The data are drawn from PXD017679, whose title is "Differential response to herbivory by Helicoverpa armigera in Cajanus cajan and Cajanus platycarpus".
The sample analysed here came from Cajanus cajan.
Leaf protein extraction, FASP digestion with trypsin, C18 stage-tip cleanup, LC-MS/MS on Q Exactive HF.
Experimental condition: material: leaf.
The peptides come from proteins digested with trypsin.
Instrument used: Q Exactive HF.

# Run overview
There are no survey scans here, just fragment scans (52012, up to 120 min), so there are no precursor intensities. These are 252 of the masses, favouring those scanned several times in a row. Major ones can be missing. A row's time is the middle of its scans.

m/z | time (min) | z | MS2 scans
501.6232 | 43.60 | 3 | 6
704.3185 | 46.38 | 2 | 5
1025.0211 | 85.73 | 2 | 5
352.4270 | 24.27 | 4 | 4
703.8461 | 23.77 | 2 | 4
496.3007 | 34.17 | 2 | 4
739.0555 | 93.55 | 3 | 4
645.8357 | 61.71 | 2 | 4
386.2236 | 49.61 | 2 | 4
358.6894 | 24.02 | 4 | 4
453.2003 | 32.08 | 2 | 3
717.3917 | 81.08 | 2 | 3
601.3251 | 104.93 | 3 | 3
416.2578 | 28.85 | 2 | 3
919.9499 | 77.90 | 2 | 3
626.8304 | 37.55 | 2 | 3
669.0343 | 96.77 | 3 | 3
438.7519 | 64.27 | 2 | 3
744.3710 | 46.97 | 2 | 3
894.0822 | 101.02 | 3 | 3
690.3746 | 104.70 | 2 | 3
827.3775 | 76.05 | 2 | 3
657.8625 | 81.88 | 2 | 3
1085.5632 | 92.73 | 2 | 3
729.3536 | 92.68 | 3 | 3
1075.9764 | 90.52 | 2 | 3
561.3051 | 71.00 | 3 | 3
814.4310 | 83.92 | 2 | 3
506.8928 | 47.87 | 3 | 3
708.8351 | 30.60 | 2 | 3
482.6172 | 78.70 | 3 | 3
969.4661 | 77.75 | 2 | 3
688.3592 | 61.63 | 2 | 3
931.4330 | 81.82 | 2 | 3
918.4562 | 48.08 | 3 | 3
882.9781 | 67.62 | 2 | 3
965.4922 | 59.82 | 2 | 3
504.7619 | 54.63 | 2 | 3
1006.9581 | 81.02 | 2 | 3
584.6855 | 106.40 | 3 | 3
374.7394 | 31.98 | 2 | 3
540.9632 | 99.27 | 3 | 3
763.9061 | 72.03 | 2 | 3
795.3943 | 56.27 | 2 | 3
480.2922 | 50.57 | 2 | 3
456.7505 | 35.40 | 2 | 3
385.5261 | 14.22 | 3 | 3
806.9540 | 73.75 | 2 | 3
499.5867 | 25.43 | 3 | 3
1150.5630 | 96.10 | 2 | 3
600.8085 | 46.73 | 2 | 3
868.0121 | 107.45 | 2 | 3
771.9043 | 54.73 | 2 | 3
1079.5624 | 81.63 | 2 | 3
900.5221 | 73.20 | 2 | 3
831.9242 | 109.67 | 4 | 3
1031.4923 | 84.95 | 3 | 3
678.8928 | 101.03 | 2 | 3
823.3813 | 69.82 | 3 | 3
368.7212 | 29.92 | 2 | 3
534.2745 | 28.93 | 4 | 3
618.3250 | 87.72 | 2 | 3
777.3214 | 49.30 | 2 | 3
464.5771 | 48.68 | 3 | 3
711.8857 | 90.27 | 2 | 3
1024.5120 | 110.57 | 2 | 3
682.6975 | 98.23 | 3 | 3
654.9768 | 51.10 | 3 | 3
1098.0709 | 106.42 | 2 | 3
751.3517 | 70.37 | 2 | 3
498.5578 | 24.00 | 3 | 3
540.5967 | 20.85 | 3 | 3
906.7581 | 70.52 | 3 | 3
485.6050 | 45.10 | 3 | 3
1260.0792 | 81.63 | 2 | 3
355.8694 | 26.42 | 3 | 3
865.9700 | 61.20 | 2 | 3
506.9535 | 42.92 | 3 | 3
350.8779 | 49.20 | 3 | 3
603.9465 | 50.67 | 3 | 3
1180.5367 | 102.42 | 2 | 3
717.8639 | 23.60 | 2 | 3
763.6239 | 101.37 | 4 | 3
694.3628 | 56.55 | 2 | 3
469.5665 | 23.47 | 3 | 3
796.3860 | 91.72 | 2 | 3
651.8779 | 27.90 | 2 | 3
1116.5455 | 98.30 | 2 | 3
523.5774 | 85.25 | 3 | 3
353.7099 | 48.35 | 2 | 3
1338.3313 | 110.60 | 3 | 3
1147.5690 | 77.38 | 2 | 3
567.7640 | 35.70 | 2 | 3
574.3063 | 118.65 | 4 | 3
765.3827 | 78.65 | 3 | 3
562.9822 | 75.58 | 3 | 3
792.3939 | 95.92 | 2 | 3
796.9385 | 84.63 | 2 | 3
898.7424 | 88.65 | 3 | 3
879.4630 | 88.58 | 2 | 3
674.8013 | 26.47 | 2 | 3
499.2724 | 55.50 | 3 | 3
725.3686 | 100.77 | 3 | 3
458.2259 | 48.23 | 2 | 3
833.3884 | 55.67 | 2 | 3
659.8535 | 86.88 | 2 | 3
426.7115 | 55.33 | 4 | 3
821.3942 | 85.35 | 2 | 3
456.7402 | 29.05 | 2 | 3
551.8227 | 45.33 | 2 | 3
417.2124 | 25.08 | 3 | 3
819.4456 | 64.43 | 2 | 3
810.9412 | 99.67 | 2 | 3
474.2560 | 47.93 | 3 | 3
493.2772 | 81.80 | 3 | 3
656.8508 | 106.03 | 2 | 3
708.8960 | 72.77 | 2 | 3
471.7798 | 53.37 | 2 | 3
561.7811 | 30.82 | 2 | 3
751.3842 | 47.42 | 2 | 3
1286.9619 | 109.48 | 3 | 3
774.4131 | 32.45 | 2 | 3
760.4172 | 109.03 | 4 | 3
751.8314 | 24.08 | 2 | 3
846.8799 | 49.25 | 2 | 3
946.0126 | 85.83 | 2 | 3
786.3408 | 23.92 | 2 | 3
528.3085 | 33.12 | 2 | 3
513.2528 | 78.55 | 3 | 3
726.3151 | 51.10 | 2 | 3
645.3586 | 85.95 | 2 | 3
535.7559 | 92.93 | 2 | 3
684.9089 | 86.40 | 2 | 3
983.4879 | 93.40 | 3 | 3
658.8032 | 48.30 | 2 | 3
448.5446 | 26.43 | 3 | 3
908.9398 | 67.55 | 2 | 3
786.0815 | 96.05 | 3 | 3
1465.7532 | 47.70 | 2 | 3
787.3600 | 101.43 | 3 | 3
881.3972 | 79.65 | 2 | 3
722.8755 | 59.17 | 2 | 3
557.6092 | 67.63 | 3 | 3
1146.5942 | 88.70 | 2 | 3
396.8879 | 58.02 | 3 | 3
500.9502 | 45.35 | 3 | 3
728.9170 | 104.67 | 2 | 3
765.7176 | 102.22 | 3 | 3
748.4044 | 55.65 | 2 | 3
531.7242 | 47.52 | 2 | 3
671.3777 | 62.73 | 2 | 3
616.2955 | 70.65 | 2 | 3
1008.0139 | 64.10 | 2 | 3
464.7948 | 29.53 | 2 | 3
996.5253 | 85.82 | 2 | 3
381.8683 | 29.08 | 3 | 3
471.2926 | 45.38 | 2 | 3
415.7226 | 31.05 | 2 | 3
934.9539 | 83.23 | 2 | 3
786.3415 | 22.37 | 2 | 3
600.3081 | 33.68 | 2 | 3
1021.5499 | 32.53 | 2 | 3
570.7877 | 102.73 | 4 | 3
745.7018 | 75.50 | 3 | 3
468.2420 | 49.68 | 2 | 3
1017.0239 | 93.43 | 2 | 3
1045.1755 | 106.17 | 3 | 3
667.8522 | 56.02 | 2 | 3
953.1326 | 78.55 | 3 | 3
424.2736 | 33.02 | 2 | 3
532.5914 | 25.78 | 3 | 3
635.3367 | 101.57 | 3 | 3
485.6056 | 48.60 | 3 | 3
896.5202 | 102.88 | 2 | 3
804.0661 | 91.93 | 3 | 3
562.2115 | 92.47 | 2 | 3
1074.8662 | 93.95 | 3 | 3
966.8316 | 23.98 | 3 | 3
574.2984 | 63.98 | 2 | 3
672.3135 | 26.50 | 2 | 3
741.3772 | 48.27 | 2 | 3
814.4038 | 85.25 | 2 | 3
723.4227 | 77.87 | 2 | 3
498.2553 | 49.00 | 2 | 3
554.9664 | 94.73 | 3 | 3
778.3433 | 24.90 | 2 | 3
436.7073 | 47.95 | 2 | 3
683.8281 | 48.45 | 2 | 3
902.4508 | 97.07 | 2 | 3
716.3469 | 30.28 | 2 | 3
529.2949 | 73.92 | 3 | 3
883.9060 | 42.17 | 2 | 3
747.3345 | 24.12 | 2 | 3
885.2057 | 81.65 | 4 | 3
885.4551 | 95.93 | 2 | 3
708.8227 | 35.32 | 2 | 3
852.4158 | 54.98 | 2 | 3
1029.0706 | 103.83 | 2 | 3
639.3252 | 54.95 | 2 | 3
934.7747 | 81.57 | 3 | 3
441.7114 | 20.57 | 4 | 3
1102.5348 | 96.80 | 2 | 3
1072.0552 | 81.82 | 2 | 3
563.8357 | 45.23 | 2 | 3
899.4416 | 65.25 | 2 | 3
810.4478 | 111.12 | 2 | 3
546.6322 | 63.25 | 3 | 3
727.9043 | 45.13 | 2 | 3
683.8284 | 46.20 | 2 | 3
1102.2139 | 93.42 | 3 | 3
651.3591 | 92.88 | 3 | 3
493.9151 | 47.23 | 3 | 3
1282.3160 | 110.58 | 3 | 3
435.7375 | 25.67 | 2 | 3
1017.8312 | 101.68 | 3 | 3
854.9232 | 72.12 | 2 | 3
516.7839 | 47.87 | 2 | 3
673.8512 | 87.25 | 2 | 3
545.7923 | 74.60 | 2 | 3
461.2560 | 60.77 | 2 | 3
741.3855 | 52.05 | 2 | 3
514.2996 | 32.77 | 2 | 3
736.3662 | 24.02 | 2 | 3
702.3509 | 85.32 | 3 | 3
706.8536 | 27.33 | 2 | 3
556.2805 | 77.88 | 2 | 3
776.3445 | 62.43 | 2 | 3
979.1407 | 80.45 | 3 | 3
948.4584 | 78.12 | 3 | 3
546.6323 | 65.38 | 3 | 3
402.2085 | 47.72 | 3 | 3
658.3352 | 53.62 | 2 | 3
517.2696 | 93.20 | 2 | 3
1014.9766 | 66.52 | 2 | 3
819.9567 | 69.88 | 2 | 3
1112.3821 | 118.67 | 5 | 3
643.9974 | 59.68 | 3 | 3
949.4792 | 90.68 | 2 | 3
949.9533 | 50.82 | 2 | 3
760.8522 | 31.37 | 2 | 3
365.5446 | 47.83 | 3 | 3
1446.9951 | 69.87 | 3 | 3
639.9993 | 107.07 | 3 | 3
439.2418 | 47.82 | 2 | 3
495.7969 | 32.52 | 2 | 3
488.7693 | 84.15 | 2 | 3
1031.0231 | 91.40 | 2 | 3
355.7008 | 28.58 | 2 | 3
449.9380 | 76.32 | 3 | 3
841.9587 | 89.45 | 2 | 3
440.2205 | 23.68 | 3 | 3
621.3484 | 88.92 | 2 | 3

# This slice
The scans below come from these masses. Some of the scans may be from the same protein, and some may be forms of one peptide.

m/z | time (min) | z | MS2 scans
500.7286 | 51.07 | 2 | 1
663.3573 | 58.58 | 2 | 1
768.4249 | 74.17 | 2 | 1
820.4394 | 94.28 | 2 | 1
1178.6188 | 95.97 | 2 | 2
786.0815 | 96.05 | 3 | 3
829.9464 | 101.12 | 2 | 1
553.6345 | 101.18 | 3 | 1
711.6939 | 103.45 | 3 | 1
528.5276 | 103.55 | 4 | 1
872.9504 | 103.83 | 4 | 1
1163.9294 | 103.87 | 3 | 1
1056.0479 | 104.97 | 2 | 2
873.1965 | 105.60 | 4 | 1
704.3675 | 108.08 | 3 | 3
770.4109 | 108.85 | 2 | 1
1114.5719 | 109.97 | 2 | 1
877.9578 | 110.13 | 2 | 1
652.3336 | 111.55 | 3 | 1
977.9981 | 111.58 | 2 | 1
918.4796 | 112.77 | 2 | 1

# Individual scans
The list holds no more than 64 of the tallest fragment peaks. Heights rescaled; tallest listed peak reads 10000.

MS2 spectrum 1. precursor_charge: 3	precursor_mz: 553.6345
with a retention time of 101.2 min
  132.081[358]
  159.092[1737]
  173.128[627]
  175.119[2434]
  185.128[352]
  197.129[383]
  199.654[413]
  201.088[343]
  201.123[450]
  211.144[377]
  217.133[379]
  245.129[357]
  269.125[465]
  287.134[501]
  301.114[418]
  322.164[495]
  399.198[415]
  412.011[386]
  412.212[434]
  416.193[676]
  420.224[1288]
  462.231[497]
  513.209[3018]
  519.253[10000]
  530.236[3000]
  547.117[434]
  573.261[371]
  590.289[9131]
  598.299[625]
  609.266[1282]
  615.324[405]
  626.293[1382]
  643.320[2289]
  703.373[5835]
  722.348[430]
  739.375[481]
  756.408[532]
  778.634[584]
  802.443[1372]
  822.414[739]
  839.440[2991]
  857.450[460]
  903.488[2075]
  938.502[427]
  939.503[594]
Annotation: 173.13 [internal-TV-CO]; 175.12 [y1]; 185.13 [internal-IA]; 201.09 [internal-AE]; 201.12 [internal-TV]; 217.13 [a2]; 245.13 [b2]; 287.13 [y2-NH3]; 399.20 [internal-GNNL]; 416.19 [b4]; 462.23 [y4]; 513.21 [b5-NH3]; 519.25 [y5]; 530.24 [b5]; 573.26 [y6-NH3]; 590.29 [y6]; 615.32 [a6]; 626.29 [b6-NH3]; 643.32 [b6]; 703.37 [y7]; 739.38 [b7-NH3]; 756.41 [b7]; 802.44 [y8]; 839.44 [b8-H2O]; 857.45 [b8]; 903.49 [y9]; 938.50 [b9-H2O]
Matches:
  PFGNNLLTVIAGSAER (prob. 99%)
Source protein: Chlorophyll a-b binding protein, chloroplastic (KK1_007296, A0A151U5Q3)

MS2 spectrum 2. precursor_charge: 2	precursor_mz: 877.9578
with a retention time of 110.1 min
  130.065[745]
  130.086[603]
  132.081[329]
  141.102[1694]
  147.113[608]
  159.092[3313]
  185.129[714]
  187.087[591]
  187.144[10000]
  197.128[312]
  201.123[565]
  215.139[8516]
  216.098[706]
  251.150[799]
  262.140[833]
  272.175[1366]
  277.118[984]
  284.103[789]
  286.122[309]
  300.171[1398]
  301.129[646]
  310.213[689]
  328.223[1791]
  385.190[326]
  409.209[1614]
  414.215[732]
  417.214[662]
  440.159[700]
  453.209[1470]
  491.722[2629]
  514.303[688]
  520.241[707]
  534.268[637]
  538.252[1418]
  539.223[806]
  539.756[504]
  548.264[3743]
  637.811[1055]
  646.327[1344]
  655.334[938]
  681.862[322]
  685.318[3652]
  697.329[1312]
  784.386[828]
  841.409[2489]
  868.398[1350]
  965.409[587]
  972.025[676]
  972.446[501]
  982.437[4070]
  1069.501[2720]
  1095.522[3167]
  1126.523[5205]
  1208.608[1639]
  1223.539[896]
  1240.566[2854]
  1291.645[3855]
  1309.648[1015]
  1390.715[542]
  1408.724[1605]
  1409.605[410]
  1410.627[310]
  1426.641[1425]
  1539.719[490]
Annotation: 216.10 [y3-H2O]; 251.15 [b2]; 310.21 [internal-LLT-H2O]; 328.22 [internal-LLT]; 453.21 [b4]; 491.72 [b9++]; 539.76 [b10-NH3++]; 548.26 [b10++]; 646.33 [b12-H2O++]; 655.33 [b12++]; 697.33 [b6]; 868.40 [b8]; 965.41 [b9-NH3]; 982.44 [b9]; 1095.52 [b10]; 1208.61 [b11]; 1291.65 [b12-H2O]; 1309.65 [b12]; 1390.72 [b13-H2O]; 1408.72 [b13]
Matches:
  HLSDPFGNNLLTVIAGS (prob. 99%)
Source protein: Chlorophyll a-b binding protein, chloroplastic (KK1_007296, A0A151U5Q3)

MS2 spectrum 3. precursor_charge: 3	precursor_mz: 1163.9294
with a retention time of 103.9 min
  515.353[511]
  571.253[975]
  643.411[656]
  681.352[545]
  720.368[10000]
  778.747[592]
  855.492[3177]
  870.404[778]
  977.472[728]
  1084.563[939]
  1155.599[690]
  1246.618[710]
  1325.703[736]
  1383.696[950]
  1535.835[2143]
Annotation: 515.35 [y5]; 571.25 [internal-PGGPFD]; 643.41 [y6]; 855.49 [y8]; 977.47 [b18++]; 1084.56 [y10]; 1155.60 [y11]; 1246.62 [b11]; 1325.70 [y13]; 1383.70 [b12]; 1535.84 [y15]
Matches:
  ITNGLDFEDKLHPGGPFDPLGLANDPDQAALLK picked at isotope +1 (prob. 90%)
Source protein: Chlorophyll a-b binding protein, chloroplastic (KK1_007296, A0A151U5Q3)

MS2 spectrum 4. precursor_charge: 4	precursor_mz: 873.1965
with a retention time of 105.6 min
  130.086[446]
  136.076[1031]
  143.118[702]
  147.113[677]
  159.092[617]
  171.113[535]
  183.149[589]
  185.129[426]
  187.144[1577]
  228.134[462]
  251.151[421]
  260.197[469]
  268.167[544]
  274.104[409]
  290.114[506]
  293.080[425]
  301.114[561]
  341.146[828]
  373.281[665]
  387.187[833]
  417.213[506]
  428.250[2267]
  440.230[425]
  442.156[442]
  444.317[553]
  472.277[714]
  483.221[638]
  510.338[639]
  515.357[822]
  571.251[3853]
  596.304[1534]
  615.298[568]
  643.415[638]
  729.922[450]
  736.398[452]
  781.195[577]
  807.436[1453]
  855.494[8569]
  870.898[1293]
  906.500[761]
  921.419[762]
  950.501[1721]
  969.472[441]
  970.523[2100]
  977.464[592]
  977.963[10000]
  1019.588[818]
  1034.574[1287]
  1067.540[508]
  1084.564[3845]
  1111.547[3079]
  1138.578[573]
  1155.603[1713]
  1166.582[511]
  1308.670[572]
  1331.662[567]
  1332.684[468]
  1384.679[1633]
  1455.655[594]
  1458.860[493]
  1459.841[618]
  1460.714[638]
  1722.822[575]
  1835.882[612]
Annotation: 130.09 [y1-NH3]; 143.12 [internal-GL-CO]; 147.11 [y1]; 171.11 [internal-GL]; 185.13 [internal-LA]; 187.14 [y3++]; 251.15 [internal-LH]; 260.20 [y2]; 268.17 [internal-PLG]; 274.10 [internal-TN[+0.9840]G]; 301.11 [internal-AND]; 341.15 [internal-PDQ]; 373.28 [y3]; 387.19 [b4]; 428.25 [y8++]; 442.16 [internal-NDPD]; 444.32 [y4]; 483.22 [internal-PDQAA]; 515.36 [y5]; 571.25 [internal-PGGPFD]; 596.30 [internal-PDQAAL]; 615.30 [b6]; 643.42 [y6]; 855.49 [y8]; 970.52 [y9]; 977.96 [b18++]; 1067.54 [y10-NH3]; 1084.56 [y10]; 1111.55 [b21++]; 1138.58 [y11-NH3]; 1155.60 [y11]; 1308.67 [y13-NH3]; 1384.68 [b12]
Matches:
  ITN[+0.9840]GLDFEDKLHPGGPFDPLGLANDPDQAALLK (prob. 85%)
  none of these (prob. 15%)
Source protein: Chlorophyll a-b binding protein, chloroplastic (KK1_007296, A0A151U5Q3)

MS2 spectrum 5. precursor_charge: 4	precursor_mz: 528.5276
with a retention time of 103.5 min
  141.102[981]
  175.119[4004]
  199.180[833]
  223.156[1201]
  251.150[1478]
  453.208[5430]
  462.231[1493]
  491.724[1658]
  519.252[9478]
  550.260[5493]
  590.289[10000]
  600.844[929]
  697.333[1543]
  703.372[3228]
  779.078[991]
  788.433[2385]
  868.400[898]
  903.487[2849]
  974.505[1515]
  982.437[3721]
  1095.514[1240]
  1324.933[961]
Compared with scan 2, this peptide measures about 356.18 Da heavier. Shared peaks include scan 2's b2, b4, b6, b8, b9, b9++ and b10.
Annotation: 175.12 [y1]; 223.16 [a2]; 251.15 [b2]; 453.21 [b4]; 462.23 [y4]; 491.72 [b9++]; 519.25 [y5]; 550.26 [b5]; 590.29 [y6]; 697.33 [b6]; 703.37 [y7]; 868.40 [b8]; 903.49 [y9]; 982.44 [b9]; 1095.51 [b10]
Matches:
  HLSDPFGNNLLTVIAGSAER (prob. 99%)
Source protein: Chlorophyll a-b binding protein, chloroplastic (KK1_007296, A0A151U5Q3)

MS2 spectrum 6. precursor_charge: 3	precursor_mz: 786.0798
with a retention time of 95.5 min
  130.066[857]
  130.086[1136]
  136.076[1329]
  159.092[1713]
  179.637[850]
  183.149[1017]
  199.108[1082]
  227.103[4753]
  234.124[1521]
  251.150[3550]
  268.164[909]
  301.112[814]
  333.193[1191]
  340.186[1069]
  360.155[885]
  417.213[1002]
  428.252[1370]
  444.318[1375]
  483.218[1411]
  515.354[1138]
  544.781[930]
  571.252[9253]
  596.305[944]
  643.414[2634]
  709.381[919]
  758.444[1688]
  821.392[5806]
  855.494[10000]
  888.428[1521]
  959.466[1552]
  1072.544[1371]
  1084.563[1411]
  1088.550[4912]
Compared with scan 4, the neutral mass is about 1133.54 Da lighter. Shared peaks include that scan's y4, y5, y6, y8, y8++ and y10. Shifted by that mass, divided by the ion's charge: that scan's b21++ to 544.78 (b11++ here).
Annotation: 130.09 [y1-NH3]; 251.15 [b2]; 268.16 [internal-PLG]; 301.11 [internal-AND]; 360.16 [internal-PFD]; 428.25 [y8++]; 444.32 [y4]; 483.22 [internal-PDQAA]; 515.35 [y5]; 544.78 [b11++]; 571.25 [internal-PGGPFD]; 596.31 [internal-PDQAAL]; 643.41 [y6]; 758.44 [y7]; 821.39 [b8]; 855.49 [y8]; 1084.56 [y10]; 1088.55 [b11]
Matches:
  LHPGGPFDPLGLANDPDQAALLK (prob. 90%)
Source protein: Chlorophyll a-b binding protein, chloroplastic (KK1_007296, A0A151U5Q3)

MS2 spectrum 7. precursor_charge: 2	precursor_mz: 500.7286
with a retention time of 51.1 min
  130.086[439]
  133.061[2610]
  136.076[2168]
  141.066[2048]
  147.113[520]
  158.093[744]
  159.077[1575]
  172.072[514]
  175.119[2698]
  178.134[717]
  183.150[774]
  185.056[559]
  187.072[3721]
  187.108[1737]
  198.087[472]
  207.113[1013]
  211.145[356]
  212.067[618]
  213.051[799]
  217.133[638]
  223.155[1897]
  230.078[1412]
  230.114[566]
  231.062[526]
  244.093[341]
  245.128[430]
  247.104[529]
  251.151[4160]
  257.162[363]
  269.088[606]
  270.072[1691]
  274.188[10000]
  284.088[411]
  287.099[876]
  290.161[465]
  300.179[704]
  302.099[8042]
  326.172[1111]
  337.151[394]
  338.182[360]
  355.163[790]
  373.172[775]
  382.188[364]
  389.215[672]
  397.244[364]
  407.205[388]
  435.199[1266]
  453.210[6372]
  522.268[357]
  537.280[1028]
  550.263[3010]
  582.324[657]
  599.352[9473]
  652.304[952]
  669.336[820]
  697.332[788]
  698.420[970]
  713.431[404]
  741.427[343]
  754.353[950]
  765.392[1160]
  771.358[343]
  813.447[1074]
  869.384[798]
Relative to scan 2, this peptide measures about 754.46 Da lighter. The peaks in common include that scan's b2, b4 and b6.
Annotation: 133.06 [y1]; 223.16 [a2]; 230.08 [y2-NH3]; 247.10 [y2]; 251.15 [b2]; 287.10 [y3-NH3]; 338.18 [b3]; 435.20 [b4-H2O]; 453.21 [b4]; 522.27 [a5]; 550.26 [b5]; 669.34 [a6]; 697.33 [b6]; 754.35 [b7]
Matches:
  HLSDPFGNN (prob. 99%)
Source protein: Chlorophyll a-b binding protein, chloroplastic (KK1_007296, A0A151U5Q3)

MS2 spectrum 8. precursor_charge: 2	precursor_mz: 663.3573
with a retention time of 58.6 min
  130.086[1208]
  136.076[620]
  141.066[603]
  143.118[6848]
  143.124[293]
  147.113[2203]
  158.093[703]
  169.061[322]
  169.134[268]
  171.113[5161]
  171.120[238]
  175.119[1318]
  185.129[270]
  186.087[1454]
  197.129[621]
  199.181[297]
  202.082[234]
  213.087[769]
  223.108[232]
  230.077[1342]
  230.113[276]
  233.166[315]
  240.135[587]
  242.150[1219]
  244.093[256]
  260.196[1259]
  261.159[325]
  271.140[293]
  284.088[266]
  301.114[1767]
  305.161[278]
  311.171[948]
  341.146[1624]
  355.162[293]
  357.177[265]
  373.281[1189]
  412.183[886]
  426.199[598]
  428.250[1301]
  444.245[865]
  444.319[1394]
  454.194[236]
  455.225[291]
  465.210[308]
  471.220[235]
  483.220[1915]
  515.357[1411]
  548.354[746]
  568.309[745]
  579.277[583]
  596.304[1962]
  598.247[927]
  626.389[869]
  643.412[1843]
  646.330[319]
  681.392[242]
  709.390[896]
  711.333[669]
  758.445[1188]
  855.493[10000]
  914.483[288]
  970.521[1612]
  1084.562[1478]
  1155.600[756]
Relative to scan 6, this peptide measures about 1030.52 Da lighter. The peaks in common include scan 6's y4, y5, y6, y7, y8, y8++ and y10.
Annotation: 130.09 [y1-NH3]; 143.12 [a2]; 147.11 [y1]; 158.09 [internal-AN-CO]; 171.11 [b2]; 185.13 [internal-LA]; 186.09 [internal-AN]; 202.08 [internal-ND-CO]; 213.09 [internal-DP]; 230.08 [internal-ND]; 242.15 [b3]; 244.09 [internal-DQ]; 260.20 [y2]; 271.14 [internal-QAA]; 301.11 [internal-AND]; 341.15 [internal-PDQ]; 373.28 [y3]; 412.18 [internal-PDQA]; 428.25 [y8++]; 444.32 [y4]; 454.19 [b5-NH3]; 471.22 [b5]; 483.22 [internal-PDQAA]; 515.36 [y5]; 596.30 [internal-PDQAAL]; 626.39 [y6-NH3]; 643.41 [y6]; 758.45 [y7]; 855.49 [y8]; 970.52 [y9]; 1084.56 [y10]; 1155.60 [y11]
Matches:
  GLANDPDQAALLK (prob. 99%)
Source protein: Chlorophyll a-b binding protein, chloroplastic (KK1_007296, A0A151U5Q3)

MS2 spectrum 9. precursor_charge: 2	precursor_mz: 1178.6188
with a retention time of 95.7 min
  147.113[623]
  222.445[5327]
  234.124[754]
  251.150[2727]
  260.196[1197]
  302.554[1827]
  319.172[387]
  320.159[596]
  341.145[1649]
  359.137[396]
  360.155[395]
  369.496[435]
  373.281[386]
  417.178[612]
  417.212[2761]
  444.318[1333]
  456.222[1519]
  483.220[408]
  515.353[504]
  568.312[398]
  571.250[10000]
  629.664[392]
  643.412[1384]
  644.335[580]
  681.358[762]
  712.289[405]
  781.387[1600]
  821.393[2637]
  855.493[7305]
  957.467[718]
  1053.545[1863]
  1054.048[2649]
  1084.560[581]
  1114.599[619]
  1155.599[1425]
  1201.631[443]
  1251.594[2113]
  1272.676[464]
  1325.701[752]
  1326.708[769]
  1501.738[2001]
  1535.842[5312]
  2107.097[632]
The same neutral mass as scan 6, in a different charge state and at about the same time. Recurring here: that scan's b2, b8, y4, y5, y6, y8 and y10.
Annotation: 147.11 [y1]; 251.15 [b2]; 260.20 [y2]; 341.15 [internal-PDQ]; 360.16 [internal-PFD]; 373.28 [y3]; 417.18 [internal-GPFD]; 444.32 [y4]; 456.22 [internal-PGGPF]; 483.22 [internal-PDQAA]; 515.35 [y5]; 571.25 [internal-PGGPFD]; 643.41 [y6]; 821.39 [b8]; 855.49 [y8]; 1053.55 [y21++]; 1054.05 [y21++ isotope]; 1084.56 [y10]; 1155.60 [y11]; 1201.63 [b12]; 1272.68 [b13]; 1325.70 [y13]; 1326.71 [y13 isotope]; 1501.74 [b15]; 1535.84 [y15]
Matches:
  LHPGGPFDPLGLANDPDQAALLK (prob. 99%)
Source protein: Chlorophyll a-b binding protein, chloroplastic (KK1_007296, A0A151U5Q3)

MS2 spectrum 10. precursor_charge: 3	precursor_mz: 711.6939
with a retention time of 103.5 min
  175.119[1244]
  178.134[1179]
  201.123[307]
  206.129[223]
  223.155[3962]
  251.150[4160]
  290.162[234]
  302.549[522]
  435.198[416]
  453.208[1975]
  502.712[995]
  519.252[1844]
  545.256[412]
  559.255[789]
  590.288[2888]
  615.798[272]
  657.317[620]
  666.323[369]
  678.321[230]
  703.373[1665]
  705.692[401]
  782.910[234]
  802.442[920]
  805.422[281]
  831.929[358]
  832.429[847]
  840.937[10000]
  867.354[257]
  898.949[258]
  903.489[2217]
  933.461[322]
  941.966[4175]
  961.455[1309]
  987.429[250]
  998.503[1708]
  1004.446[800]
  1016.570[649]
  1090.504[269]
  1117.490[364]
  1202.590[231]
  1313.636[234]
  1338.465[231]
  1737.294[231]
Annotation: no assignments
Matches: no peptide assigned

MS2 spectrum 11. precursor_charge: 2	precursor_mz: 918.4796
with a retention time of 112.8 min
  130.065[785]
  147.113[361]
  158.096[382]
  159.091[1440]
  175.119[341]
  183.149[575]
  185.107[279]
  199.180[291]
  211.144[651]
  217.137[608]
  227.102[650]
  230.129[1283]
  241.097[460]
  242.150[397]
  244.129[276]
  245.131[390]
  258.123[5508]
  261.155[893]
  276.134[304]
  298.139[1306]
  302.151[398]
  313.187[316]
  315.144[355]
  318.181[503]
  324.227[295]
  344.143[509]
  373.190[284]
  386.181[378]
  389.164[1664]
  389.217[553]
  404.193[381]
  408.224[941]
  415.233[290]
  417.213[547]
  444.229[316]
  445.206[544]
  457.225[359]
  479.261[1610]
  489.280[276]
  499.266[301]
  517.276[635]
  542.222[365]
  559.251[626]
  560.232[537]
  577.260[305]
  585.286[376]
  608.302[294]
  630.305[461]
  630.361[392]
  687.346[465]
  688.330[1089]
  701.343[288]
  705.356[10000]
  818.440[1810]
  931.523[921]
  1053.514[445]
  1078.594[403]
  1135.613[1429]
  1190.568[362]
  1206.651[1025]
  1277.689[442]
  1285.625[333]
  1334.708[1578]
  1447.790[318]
Annotation: 147.11 [y1]; 159.09 [immonium W]; 183.15 [internal-IP-CO]; 211.14 [internal-IP]; 217.14 [internal-ML-CO]; 227.10 [internal-PE]; 230.13 [a2]; 242.15 [internal-LGA]; 244.13 [y2-NH3]; 245.13 [internal-ML]; 258.12 [b2]; 261.16 [y2]; 276.13 [internal-AGF]; 298.14 [internal-PEA]; 302.15 [internal-MLG]; 313.19 [internal-LGAA]; 318.18 [internal-GFI]; 324.23 [internal-IIP]; 373.19 [internal-AMLG]; 389.16 [b3]; 389.22 [internal-AGFI]; 408.22 [y3]; 445.21 [internal-PEAF]; 479.26 [y4]; 559.25 [internal-PEAFN]; 608.30 [y5]; 630.31 [b6]; 687.35 [y6-H2O]; 688.33 [y6-NH3]; 701.34 [b7]; 705.36 [y6]; 818.44 [y7]; 931.52 [y8]; 1078.59 [y9]; 1135.61 [y10]; 1206.65 [y11]; 1277.69 [y12]; 1334.71 [y13]; 1447.79 [y14]
Matches:
  WAMLGAAGFIIPEAFNK (prob. 99%)
Source protein: Chlorophyll a-b binding protein, chloroplastic (KK1_007296, A0A151U5Q3)

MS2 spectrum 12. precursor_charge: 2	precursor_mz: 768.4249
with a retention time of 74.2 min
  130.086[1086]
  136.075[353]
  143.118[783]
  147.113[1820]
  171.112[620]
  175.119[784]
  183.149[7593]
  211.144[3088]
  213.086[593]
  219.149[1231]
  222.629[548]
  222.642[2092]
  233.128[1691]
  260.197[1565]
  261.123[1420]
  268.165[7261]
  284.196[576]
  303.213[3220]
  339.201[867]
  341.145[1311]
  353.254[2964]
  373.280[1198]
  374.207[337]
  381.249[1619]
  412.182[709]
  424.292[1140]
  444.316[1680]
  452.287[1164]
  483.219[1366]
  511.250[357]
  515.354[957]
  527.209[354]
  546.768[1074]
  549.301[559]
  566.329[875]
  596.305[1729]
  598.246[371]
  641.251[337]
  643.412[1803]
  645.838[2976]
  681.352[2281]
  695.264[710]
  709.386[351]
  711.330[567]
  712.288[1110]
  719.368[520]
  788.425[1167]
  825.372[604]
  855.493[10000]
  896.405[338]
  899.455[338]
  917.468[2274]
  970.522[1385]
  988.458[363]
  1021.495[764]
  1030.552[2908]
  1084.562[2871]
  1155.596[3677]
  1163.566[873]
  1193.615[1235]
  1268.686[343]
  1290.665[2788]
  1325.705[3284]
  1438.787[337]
Relative to scan 8, the neutral mass is about 210.14 Da heavier. Recurring here: scan 8's y3, y4, y5, y6, y8, y9, y10 and y11. Moved by the same mass: that scan's b2 to 381.25 (b4 here), b3 to 452.29 (b5 here), b5 to 681.35 (b7 here).
Annotation: 130.09 [y1-NH3]; 143.12 [internal-LG-CO]; 147.11 [y1]; 171.11 [internal-LG]; 183.15 [a2]; 211.14 [b2]; 213.09 [internal-DP]; 260.20 [y2]; 268.17 [b3]; 284.20 [internal-LGL]; 341.15 [internal-PDQ]; 353.25 [a4]; 373.28 [y3]; 381.25 [b4]; 412.18 [internal-PDQA]; 424.29 [a5]; 444.32 [y4]; 452.29 [b5]; 483.22 [internal-PDQAA]; 515.35 [y5]; 549.30 [b6-NH3]; 566.33 [b6]; 596.31 [internal-PDQAAL]; 643.41 [y6]; 681.35 [b7]; 855.49 [y8]; 970.52 [y9]; 1021.50 [b10]; 1084.56 [y10]; 1155.60 [y11]; 1163.57 [b12]; 1268.69 [y12]; 1325.71 [y13]; 1438.79 [y14]
Matches:
  PLGLANDPDQAALLK (prob. 99%)
Source protein: Chlorophyll a-b binding protein, chloroplastic (KK1_007296, A0A151U5Q3)

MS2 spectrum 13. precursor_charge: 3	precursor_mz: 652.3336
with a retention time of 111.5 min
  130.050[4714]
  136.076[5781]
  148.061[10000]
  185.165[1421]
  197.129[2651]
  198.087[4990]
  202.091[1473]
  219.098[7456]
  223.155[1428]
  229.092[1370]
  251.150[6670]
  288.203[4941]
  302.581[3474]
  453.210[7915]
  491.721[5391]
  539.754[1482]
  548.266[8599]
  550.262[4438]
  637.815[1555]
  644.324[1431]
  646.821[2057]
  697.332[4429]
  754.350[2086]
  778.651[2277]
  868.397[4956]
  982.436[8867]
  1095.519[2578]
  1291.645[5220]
Relative to scan 5, this peptide measures about 156.10 Da lighter. Shared peaks include scan 5's b2, b4, b5, b6, b8, b9, b9++ and b10.
Annotation: 130.05 [y1-H2O]; 148.06 [y1]; 219.10 [y2]; 223.16 [a2]; 229.09 [internal-NN]; 251.15 [b2]; 453.21 [b4]; 491.72 [b9++]; 539.75 [b10-NH3++]; 548.27 [b10++]; 550.26 [b5]; 646.82 [b12-NH3++]; 697.33 [b6]; 754.35 [b7]; 868.40 [b8]; 982.44 [b9]; 1095.52 [b10]; 1291.65 [b12-H2O]
Matches:
  HLSDPFGNNLLTVIAGSAE (prob. 99%)
Source protein: Chlorophyll a-b binding protein, chloroplastic (KK1_007296, A0A151U5Q3)

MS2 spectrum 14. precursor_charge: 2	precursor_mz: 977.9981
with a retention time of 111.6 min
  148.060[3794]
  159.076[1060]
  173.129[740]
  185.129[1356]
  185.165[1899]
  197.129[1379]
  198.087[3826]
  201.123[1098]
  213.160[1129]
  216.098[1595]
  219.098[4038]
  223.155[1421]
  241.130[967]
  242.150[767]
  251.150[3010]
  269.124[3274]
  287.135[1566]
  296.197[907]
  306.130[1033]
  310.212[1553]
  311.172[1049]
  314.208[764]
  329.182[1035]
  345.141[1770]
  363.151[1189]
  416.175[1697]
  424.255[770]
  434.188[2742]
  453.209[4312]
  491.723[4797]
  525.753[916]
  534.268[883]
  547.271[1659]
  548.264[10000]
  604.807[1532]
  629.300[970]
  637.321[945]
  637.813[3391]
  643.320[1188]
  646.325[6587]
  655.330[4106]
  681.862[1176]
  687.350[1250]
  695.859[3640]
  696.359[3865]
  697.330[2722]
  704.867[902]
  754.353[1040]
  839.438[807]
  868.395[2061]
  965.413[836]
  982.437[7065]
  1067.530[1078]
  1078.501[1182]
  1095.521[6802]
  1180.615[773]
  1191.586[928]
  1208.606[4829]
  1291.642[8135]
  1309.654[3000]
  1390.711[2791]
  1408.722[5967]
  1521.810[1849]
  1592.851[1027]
Same neutral mass as scan 13, at another charge and at about the same time. Shared peaks include that scan's b7, b8, b9, b9++, b10, b10++, y1 and y2.
Annotation: 148.06 [y1]; 159.08 [internal-SA]; 173.13 [internal-LS-CO]; 185.13 [internal-IA]; 185.17 [internal-VI-CO]; 198.09 [internal-AGS-H2O]; 201.12 [internal-LS]; 213.16 [internal-VI]; 216.10 [internal-AGS]; 219.10 [y2]; 223.16 [a2]; 242.15 [internal-IAG]; 251.15 [b2]; 287.14 [internal-AGSA]; 296.20 [internal-LTV-H2O]; 306.13 [y3]; 314.21 [internal-LTV]; 329.18 [internal-IAGS]; 345.14 [y4-H2O]; 363.15 [y4]; 416.18 [y5-H2O]; 434.19 [y5]; 453.21 [b4]; 491.72 [b9++]; 547.27 [y6]; 548.26 [b10++]; 604.81 [b11++]; 643.32 [internal-PFGNNL]; 646.33 [b12-H2O++]; 655.33 [b12++]; 695.86 [b13-H2O++]; 696.36 [b13-H2O++ isotope]; 697.33 [b6]; 704.87 [b13++]; 754.35 [b7]; 868.40 [b8]; 965.41 [b9-NH3]; 982.44 [b9]; 1067.53 [a10]; 1078.50 [b10-NH3]; 1095.52 [b10]; 1180.62 [a11]; 1191.59 [b11-NH3]; 1208.61 [b11]; 1291.64 [b12-H2O]; 1309.65 [b12]; 1390.71 [b13-H2O]; 1408.72 [b13]; 1521.81 [b14]; 1592.85 [b15]
Matches:
  HLSDPFGNNLLTVIAGSAE (prob. 99%)
Source protein: Chlorophyll a-b binding protein, chloroplastic (KK1_007296, A0A151U5Q3)

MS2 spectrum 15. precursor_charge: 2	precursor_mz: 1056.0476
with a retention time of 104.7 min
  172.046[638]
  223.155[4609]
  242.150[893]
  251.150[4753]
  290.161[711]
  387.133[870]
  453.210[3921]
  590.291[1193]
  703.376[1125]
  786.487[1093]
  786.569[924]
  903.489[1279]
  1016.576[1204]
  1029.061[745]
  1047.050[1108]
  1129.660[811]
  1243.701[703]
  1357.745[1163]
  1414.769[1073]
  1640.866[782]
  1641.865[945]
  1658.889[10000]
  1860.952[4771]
The same neutral mass as scan 5, at another charge. The peaks in common include scan 5's b2, b4, y6, y7 and y9.
Annotation: 223.16 [a2]; 242.15 [internal-IAG]; 251.15 [b2]; 453.21 [b4]; 590.29 [y6]; 703.38 [y7]; 903.49 [y9]; 1016.58 [y10]; 1047.05 [precursor-H2O++]; 1129.66 [y11]; 1243.70 [y12]; 1357.75 [y13]; 1414.77 [y14]; 1640.87 [y16-H2O]; 1641.87 [y16-NH3]; 1658.89 [y16]; 1860.95 [y18]
Matches:
  HLSDPFGNNLLTVIAGSAER (prob. 99%)
Source protein: Chlorophyll a-b binding protein, chloroplastic (KK1_007296, A0A151U5Q3)

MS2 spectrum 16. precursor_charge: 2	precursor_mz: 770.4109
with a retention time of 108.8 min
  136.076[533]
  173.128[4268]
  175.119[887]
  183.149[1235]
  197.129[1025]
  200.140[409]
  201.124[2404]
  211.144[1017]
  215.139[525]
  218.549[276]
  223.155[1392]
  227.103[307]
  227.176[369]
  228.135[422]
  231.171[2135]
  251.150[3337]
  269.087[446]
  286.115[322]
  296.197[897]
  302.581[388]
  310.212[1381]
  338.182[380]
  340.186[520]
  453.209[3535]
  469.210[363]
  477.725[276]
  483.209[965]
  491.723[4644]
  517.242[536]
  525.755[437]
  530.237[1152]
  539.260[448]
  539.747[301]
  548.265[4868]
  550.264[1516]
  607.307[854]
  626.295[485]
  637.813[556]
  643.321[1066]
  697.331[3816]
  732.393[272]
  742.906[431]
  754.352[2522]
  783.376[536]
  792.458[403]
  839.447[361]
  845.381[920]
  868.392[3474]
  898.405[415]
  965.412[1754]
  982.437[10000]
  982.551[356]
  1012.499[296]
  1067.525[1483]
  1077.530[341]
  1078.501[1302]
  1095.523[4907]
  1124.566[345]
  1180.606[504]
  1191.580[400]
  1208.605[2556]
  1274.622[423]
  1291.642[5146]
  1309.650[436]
Compared with scan 2, the neutral mass is about 215.09 Da lighter. Recurring here: that scan's b6, b8, b9, b9++, b10, b10++, b11 and b12.
Annotation: 173.13 [internal-LS-CO]; 197.13 [internal-LT-H2O]; 200.14 [internal-NL-CO]; 201.12 [internal-LS]; 215.14 [internal-LT]; 223.16 [a2]; 227.18 [internal-LL]; 228.14 [internal-NL]; 231.17 [y2]; 251.15 [b2]; 286.12 [internal-GNN]; 338.18 [b3]; 453.21 [b4]; 483.21 [b9-NH3++]; 491.72 [b9++]; 530.24 [internal-PFGNN]; 539.26 [b10-H2O++]; 539.75 [b10-NH3++]; 548.27 [b10++]; 550.26 [b5]; 643.32 [internal-PFGNNL]; 697.33 [b6]; 754.35 [b7]; 868.39 [b8]; 965.41 [b9-NH3]; 982.44 [b9]; 1067.53 [a10]; 1078.50 [b10-NH3]; 1095.52 [b10]; 1180.61 [a11]; 1191.58 [b11-NH3]; 1208.61 [b11]; 1291.64 [b12-H2O]; 1309.65 [b12]
Matches:
  HLSDPFGNNLLTVI (prob. 99%)
Source protein: Chlorophyll a-b binding protein, chloroplastic (KK1_007296, A0A151U5Q3)

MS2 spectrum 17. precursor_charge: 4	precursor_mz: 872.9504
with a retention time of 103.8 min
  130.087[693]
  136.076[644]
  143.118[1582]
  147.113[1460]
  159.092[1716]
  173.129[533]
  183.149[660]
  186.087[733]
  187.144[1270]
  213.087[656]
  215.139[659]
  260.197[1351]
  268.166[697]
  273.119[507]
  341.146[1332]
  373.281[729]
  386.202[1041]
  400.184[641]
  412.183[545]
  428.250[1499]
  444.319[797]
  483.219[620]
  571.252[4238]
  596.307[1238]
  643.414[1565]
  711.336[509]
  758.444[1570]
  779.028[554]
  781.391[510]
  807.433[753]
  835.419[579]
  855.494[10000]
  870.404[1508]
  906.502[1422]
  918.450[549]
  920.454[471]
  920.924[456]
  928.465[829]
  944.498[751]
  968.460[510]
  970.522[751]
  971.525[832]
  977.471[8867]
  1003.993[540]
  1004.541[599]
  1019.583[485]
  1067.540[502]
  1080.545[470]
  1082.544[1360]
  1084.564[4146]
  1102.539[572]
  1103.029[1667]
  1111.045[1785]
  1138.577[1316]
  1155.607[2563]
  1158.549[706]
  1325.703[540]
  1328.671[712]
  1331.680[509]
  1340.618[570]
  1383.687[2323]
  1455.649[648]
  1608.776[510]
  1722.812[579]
Compared with scan 4, this peptide measures about 0.98 Da lighter. The peaks in common include scan 4's y3++, y4, y6, y8, y8++, y9, y10 and y11. Moved by the same mass, divided by the ion's charge: that scan's b4 to 386.20, b12 to 1383.69, b18++ to 977.47, b21++ to 1111.05.
Annotation: 130.09 [y1-NH3]; 147.11 [y1]; 186.09 [internal-AN]; 187.14 [y3++]; 213.09 [internal-DP]; 215.14 [b2]; 260.20 [y2]; 268.17 [internal-PLG]; 273.12 [internal-TNG]; 341.15 [internal-PDQ]; 373.28 [y3]; 386.20 [b4]; 400.18 [internal-NGLD]; 412.18 [internal-PDQA]; 428.25 [y8++]; 444.32 [y4]; 483.22 [internal-PDQAA]; 571.25 [internal-PGGPFD]; 596.31 [b6-H2O]; 643.41 [y6]; 758.44 [y7]; 855.49 [y8]; 968.46 [b18-H2O++]; 970.52 [y9]; 971.53 [y9 isotope]; 977.47 [b18++]; 1067.54 [y10-NH3]; 1082.54 [b20++]; 1084.56 [y10]; 1102.54 [b21-NH3++]; 1111.05 [b21++]; 1138.58 [y11-NH3]; 1155.61 [y11]; 1325.70 [y13]; 1383.69 [b12]
Matches:
  ITNGLDFEDKLHPGGPFDPLGLANDPDQAALLK (prob. 99%)
Source protein: Chlorophyll a-b binding protein, chloroplastic (KK1_007296, A0A151U5Q3)

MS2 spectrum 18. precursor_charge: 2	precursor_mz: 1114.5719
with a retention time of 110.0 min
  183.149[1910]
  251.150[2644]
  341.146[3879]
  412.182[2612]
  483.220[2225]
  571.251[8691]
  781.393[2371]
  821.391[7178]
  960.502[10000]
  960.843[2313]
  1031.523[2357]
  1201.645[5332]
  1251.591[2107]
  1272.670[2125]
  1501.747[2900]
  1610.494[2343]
Compared with scan 9, the neutral mass is about 128.09 Da lighter. The peaks in common include scan 9's b2, b8, b12, b13 and b15.
Annotation: 251.15 [b2]; 341.15 [internal-PDQ]; 412.18 [internal-PDQA]; 483.22 [internal-PDQAA]; 571.25 [internal-PGGPFD]; 821.39 [b8]; 1031.52 [b10]; 1201.65 [b12]; 1272.67 [b13]; 1501.75 [b15]
Matches:
  LHPGGPFDPLGLANDPDQAALL (prob. 90%)
Source protein: Chlorophyll a-b binding protein, chloroplastic (KK1_007296, A0A151U5Q3)

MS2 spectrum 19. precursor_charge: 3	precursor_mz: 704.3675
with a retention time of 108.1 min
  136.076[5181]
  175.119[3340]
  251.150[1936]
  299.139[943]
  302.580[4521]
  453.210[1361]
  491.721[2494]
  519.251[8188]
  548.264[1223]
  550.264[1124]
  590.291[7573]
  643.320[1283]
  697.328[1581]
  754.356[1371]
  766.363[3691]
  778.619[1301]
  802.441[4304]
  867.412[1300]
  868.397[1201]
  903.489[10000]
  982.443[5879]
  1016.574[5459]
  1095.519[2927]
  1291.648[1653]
The same neutral mass as scan 15, in a different charge state, but 3 min later. Recurring here: that scan's b2, b4, y6, y9 and y10.
Annotation: 175.12 [y1]; 251.15 [b2]; 453.21 [b4]; 491.72 [b9++]; 519.25 [y5]; 548.26 [b10++]; 550.26 [b5]; 590.29 [y6]; 643.32 [internal-PFGNNL]; 697.33 [b6]; 754.36 [b7]; 802.44 [y8]; 868.40 [b8]; 903.49 [y9]; 982.44 [b9]; 1016.57 [y10]; 1095.52 [b10]; 1291.65 [b12-H2O]
Matches:
  HLSDPFGNNLLTVIAGSAER (prob. 99%)
Source protein: Chlorophyll a-b binding protein, chloroplastic (KK1_007296, A0A151U5Q3)

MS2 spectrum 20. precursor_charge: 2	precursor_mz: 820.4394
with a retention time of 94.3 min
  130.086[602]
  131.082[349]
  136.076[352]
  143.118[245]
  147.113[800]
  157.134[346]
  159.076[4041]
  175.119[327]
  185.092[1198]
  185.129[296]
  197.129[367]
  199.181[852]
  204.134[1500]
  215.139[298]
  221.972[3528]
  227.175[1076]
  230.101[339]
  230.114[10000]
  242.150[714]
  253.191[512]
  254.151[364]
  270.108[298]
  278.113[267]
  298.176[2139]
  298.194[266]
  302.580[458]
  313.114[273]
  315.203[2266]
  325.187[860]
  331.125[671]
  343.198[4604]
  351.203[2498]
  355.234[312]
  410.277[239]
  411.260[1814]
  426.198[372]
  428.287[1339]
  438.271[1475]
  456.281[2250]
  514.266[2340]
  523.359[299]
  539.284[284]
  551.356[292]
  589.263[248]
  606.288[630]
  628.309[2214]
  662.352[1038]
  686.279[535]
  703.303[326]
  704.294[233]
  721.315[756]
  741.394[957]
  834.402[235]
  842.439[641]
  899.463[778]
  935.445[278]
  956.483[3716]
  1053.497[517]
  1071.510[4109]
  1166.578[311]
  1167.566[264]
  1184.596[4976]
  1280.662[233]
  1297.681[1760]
Annotation: 130.09 [y1-NH3]; 131.08 [a2]; 136.08 [immonium Y]; 147.11 [y1]; 157.13 [internal-AL-CO]; 159.08 [b2]; 185.13 [internal-AL]; 197.13 [internal-TL-H2O]; 199.18 [internal-LL-CO]; 204.13 [y2]; 215.14 [internal-TL]; 227.18 [internal-LL]; 230.11 [b3]; 242.15 [internal-GAL]; 278.11 [internal-NY]; 315.20 [a4]; 325.19 [b4-H2O]; 331.13 [internal-DGGT]; 343.20 [b4]; 351.20 [y3]; 355.23 [internal-GALL]; 428.29 [a5]; 438.27 [b5-H2O]; 456.28 [b5]; 514.27 [y4]; 551.36 [b6-H2O]; 628.31 [y5]; 741.39 [y6]; 842.44 [y7]; 899.46 [y8]; 956.48 [y9]; 1053.50 [y10-H2O]; 1071.51 [y10]; 1166.58 [y11-H2O]; 1167.57 [y11-NH3]; 1184.60 [y11]; 1280.66 [y12-NH3]; 1297.68 [y12]
Matches:
  TGALLLDGGTLNYFGK (prob. 99%)
Source protein: Chlorophyll a-b binding protein, chloroplastic (KK1_007296, A0A151U5Q3)

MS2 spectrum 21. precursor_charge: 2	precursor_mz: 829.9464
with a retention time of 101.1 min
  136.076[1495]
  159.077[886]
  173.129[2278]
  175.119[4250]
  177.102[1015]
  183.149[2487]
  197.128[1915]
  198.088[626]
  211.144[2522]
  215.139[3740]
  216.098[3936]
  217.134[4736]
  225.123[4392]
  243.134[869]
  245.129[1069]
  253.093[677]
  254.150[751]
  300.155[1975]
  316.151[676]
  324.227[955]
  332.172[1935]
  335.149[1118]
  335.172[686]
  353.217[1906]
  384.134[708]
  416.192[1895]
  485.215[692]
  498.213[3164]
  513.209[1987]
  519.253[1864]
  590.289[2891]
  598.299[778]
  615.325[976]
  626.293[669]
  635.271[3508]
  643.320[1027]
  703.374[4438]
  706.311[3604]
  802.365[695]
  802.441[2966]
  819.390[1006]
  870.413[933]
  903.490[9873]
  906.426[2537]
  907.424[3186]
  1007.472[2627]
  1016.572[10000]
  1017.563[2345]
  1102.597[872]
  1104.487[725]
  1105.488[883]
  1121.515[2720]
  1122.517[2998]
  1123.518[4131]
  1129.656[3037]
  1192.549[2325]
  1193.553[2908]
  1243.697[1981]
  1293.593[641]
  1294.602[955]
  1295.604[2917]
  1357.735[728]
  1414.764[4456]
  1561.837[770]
Same neutral mass as scan 1, at another charge and at about the same time. The peaks in common include scan 1's b4, b6, y1, y5, y6, y7, y8 and y9.
Annotation: 159.08 [internal-SA]; 175.12 [y1]; 197.13 [internal-LT-H2O]; 198.09 [internal-AGS-H2O]; 215.14 [internal-LT]; 216.10 [internal-AGS]; 217.13 [a2]; 245.13 [b2]; 416.19 [b4]; 513.21 [b5-NH3]; 519.25 [y5]; 590.29 [y6]; 615.33 [a6]; 626.29 [b6-NH3]; 643.32 [b6]; 703.37 [y7]; 802.44 [y8]; 903.49 [y9]; 1016.57 [y10]; 1129.66 [y11]; 1243.70 [y12]; 1357.74 [y13]; 1414.76 [y14]; 1561.84 [y15]
Matches:
  PFGNNLLTVIAGSAER (prob. 99%)
Source protein: Chlorophyll a-b binding protein, chloroplastic (KK1_007296, A0A151U5Q3)

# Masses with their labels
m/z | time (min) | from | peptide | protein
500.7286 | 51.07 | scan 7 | HLSDPFGNN | Chlorophyll a-b binding protein, chloroplastic (A0A151U5Q3)
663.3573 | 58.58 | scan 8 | GLANDPDQAALLK | Chlorophyll a-b binding protein, chloroplastic (A0A151U5Q3)
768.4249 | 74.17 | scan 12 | PLGLANDPDQAALLK | Chlorophyll a-b binding protein, chloroplastic (A0A151U5Q3)
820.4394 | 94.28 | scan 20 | TGALLLDGGTLNYFGK | Chlorophyll a-b binding protein, chloroplastic (A0A151U5Q3)
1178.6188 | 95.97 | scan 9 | LHPGGPFDPLGLANDPDQAALLK | Chlorophyll a-b binding protein, chloroplastic (A0A151U5Q3)
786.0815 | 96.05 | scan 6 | LHPGGPFDPLGLANDPDQAALLK | Chlorophyll a-b binding protein, chloroplastic (A0A151U5Q3)
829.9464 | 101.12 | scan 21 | PFGNNLLTVIAGSAER | Chlorophyll a-b binding protein, chloroplastic (A0A151U5Q3)
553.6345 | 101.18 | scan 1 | PFGNNLLTVIAGSAER | Chlorophyll a-b binding protein, chloroplastic (A0A151U5Q3)
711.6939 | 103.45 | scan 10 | not assigned | -
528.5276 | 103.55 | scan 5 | HLSDPFGNNLLTVIAGSAER | Chlorophyll a-b binding protein, chloroplastic (A0A151U5Q3)
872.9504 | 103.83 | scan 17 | ITNGLDFEDKLHPGGPFDPLGLANDPDQAALLK | Chlorophyll a-b binding protein, chloroplastic (A0A151U5Q3)
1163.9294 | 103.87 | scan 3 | ITNGLDFEDKLHPGGPFDPLGLANDPDQAALLK picked at isotope +1 | Chlorophyll a-b binding protein, chloroplastic (A0A151U5Q3)
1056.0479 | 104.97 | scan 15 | HLSDPFGNNLLTVIAGSAER | Chlorophyll a-b binding protein, chloroplastic (A0A151U5Q3)
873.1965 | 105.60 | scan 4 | ITN[+0.9840]GLDFEDKLHPGGPFDPLGLANDPDQAALLK | Chlorophyll a-b binding protein, chloroplastic (A0A151U5Q3)
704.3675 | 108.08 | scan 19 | HLSDPFGNNLLTVIAGSAER | Chlorophyll a-b binding protein, chloroplastic (A0A151U5Q3)
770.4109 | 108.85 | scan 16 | HLSDPFGNNLLTVI | Chlorophyll a-b binding protein, chloroplastic (A0A151U5Q3)
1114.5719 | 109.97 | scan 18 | LHPGGPFDPLGLANDPDQAALL | Chlorophyll a-b binding protein, chloroplastic (A0A151U5Q3)
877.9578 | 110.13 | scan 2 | HLSDPFGNNLLTVIAGS | Chlorophyll a-b binding protein, chloroplastic (A0A151U5Q3)
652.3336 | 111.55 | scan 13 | HLSDPFGNNLLTVIAGSAE | Chlorophyll a-b binding protein, chloroplastic (A0A151U5Q3)
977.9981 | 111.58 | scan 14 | HLSDPFGNNLLTVIAGSAE | Chlorophyll a-b binding protein, chloroplastic (A0A151U5Q3)
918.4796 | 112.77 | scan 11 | WAMLGAAGFIIPEAFNK | Chlorophyll a-b binding protein, chloroplastic (A0A151U5Q3)

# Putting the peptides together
- Scans 1, 2, 3, 4, 5, 6, 7, 8, 9, 11, 12, 13, 14, 15, 16, 17, 18, 19, 20 and 21: 13 peptides of Chlorophyll a-b binding protein, chloroplastic (KK1_007296, A0A151U5Q3). These scans cover residues 128-144, 158-173, 198-230 and 265-284 of its 288 residues.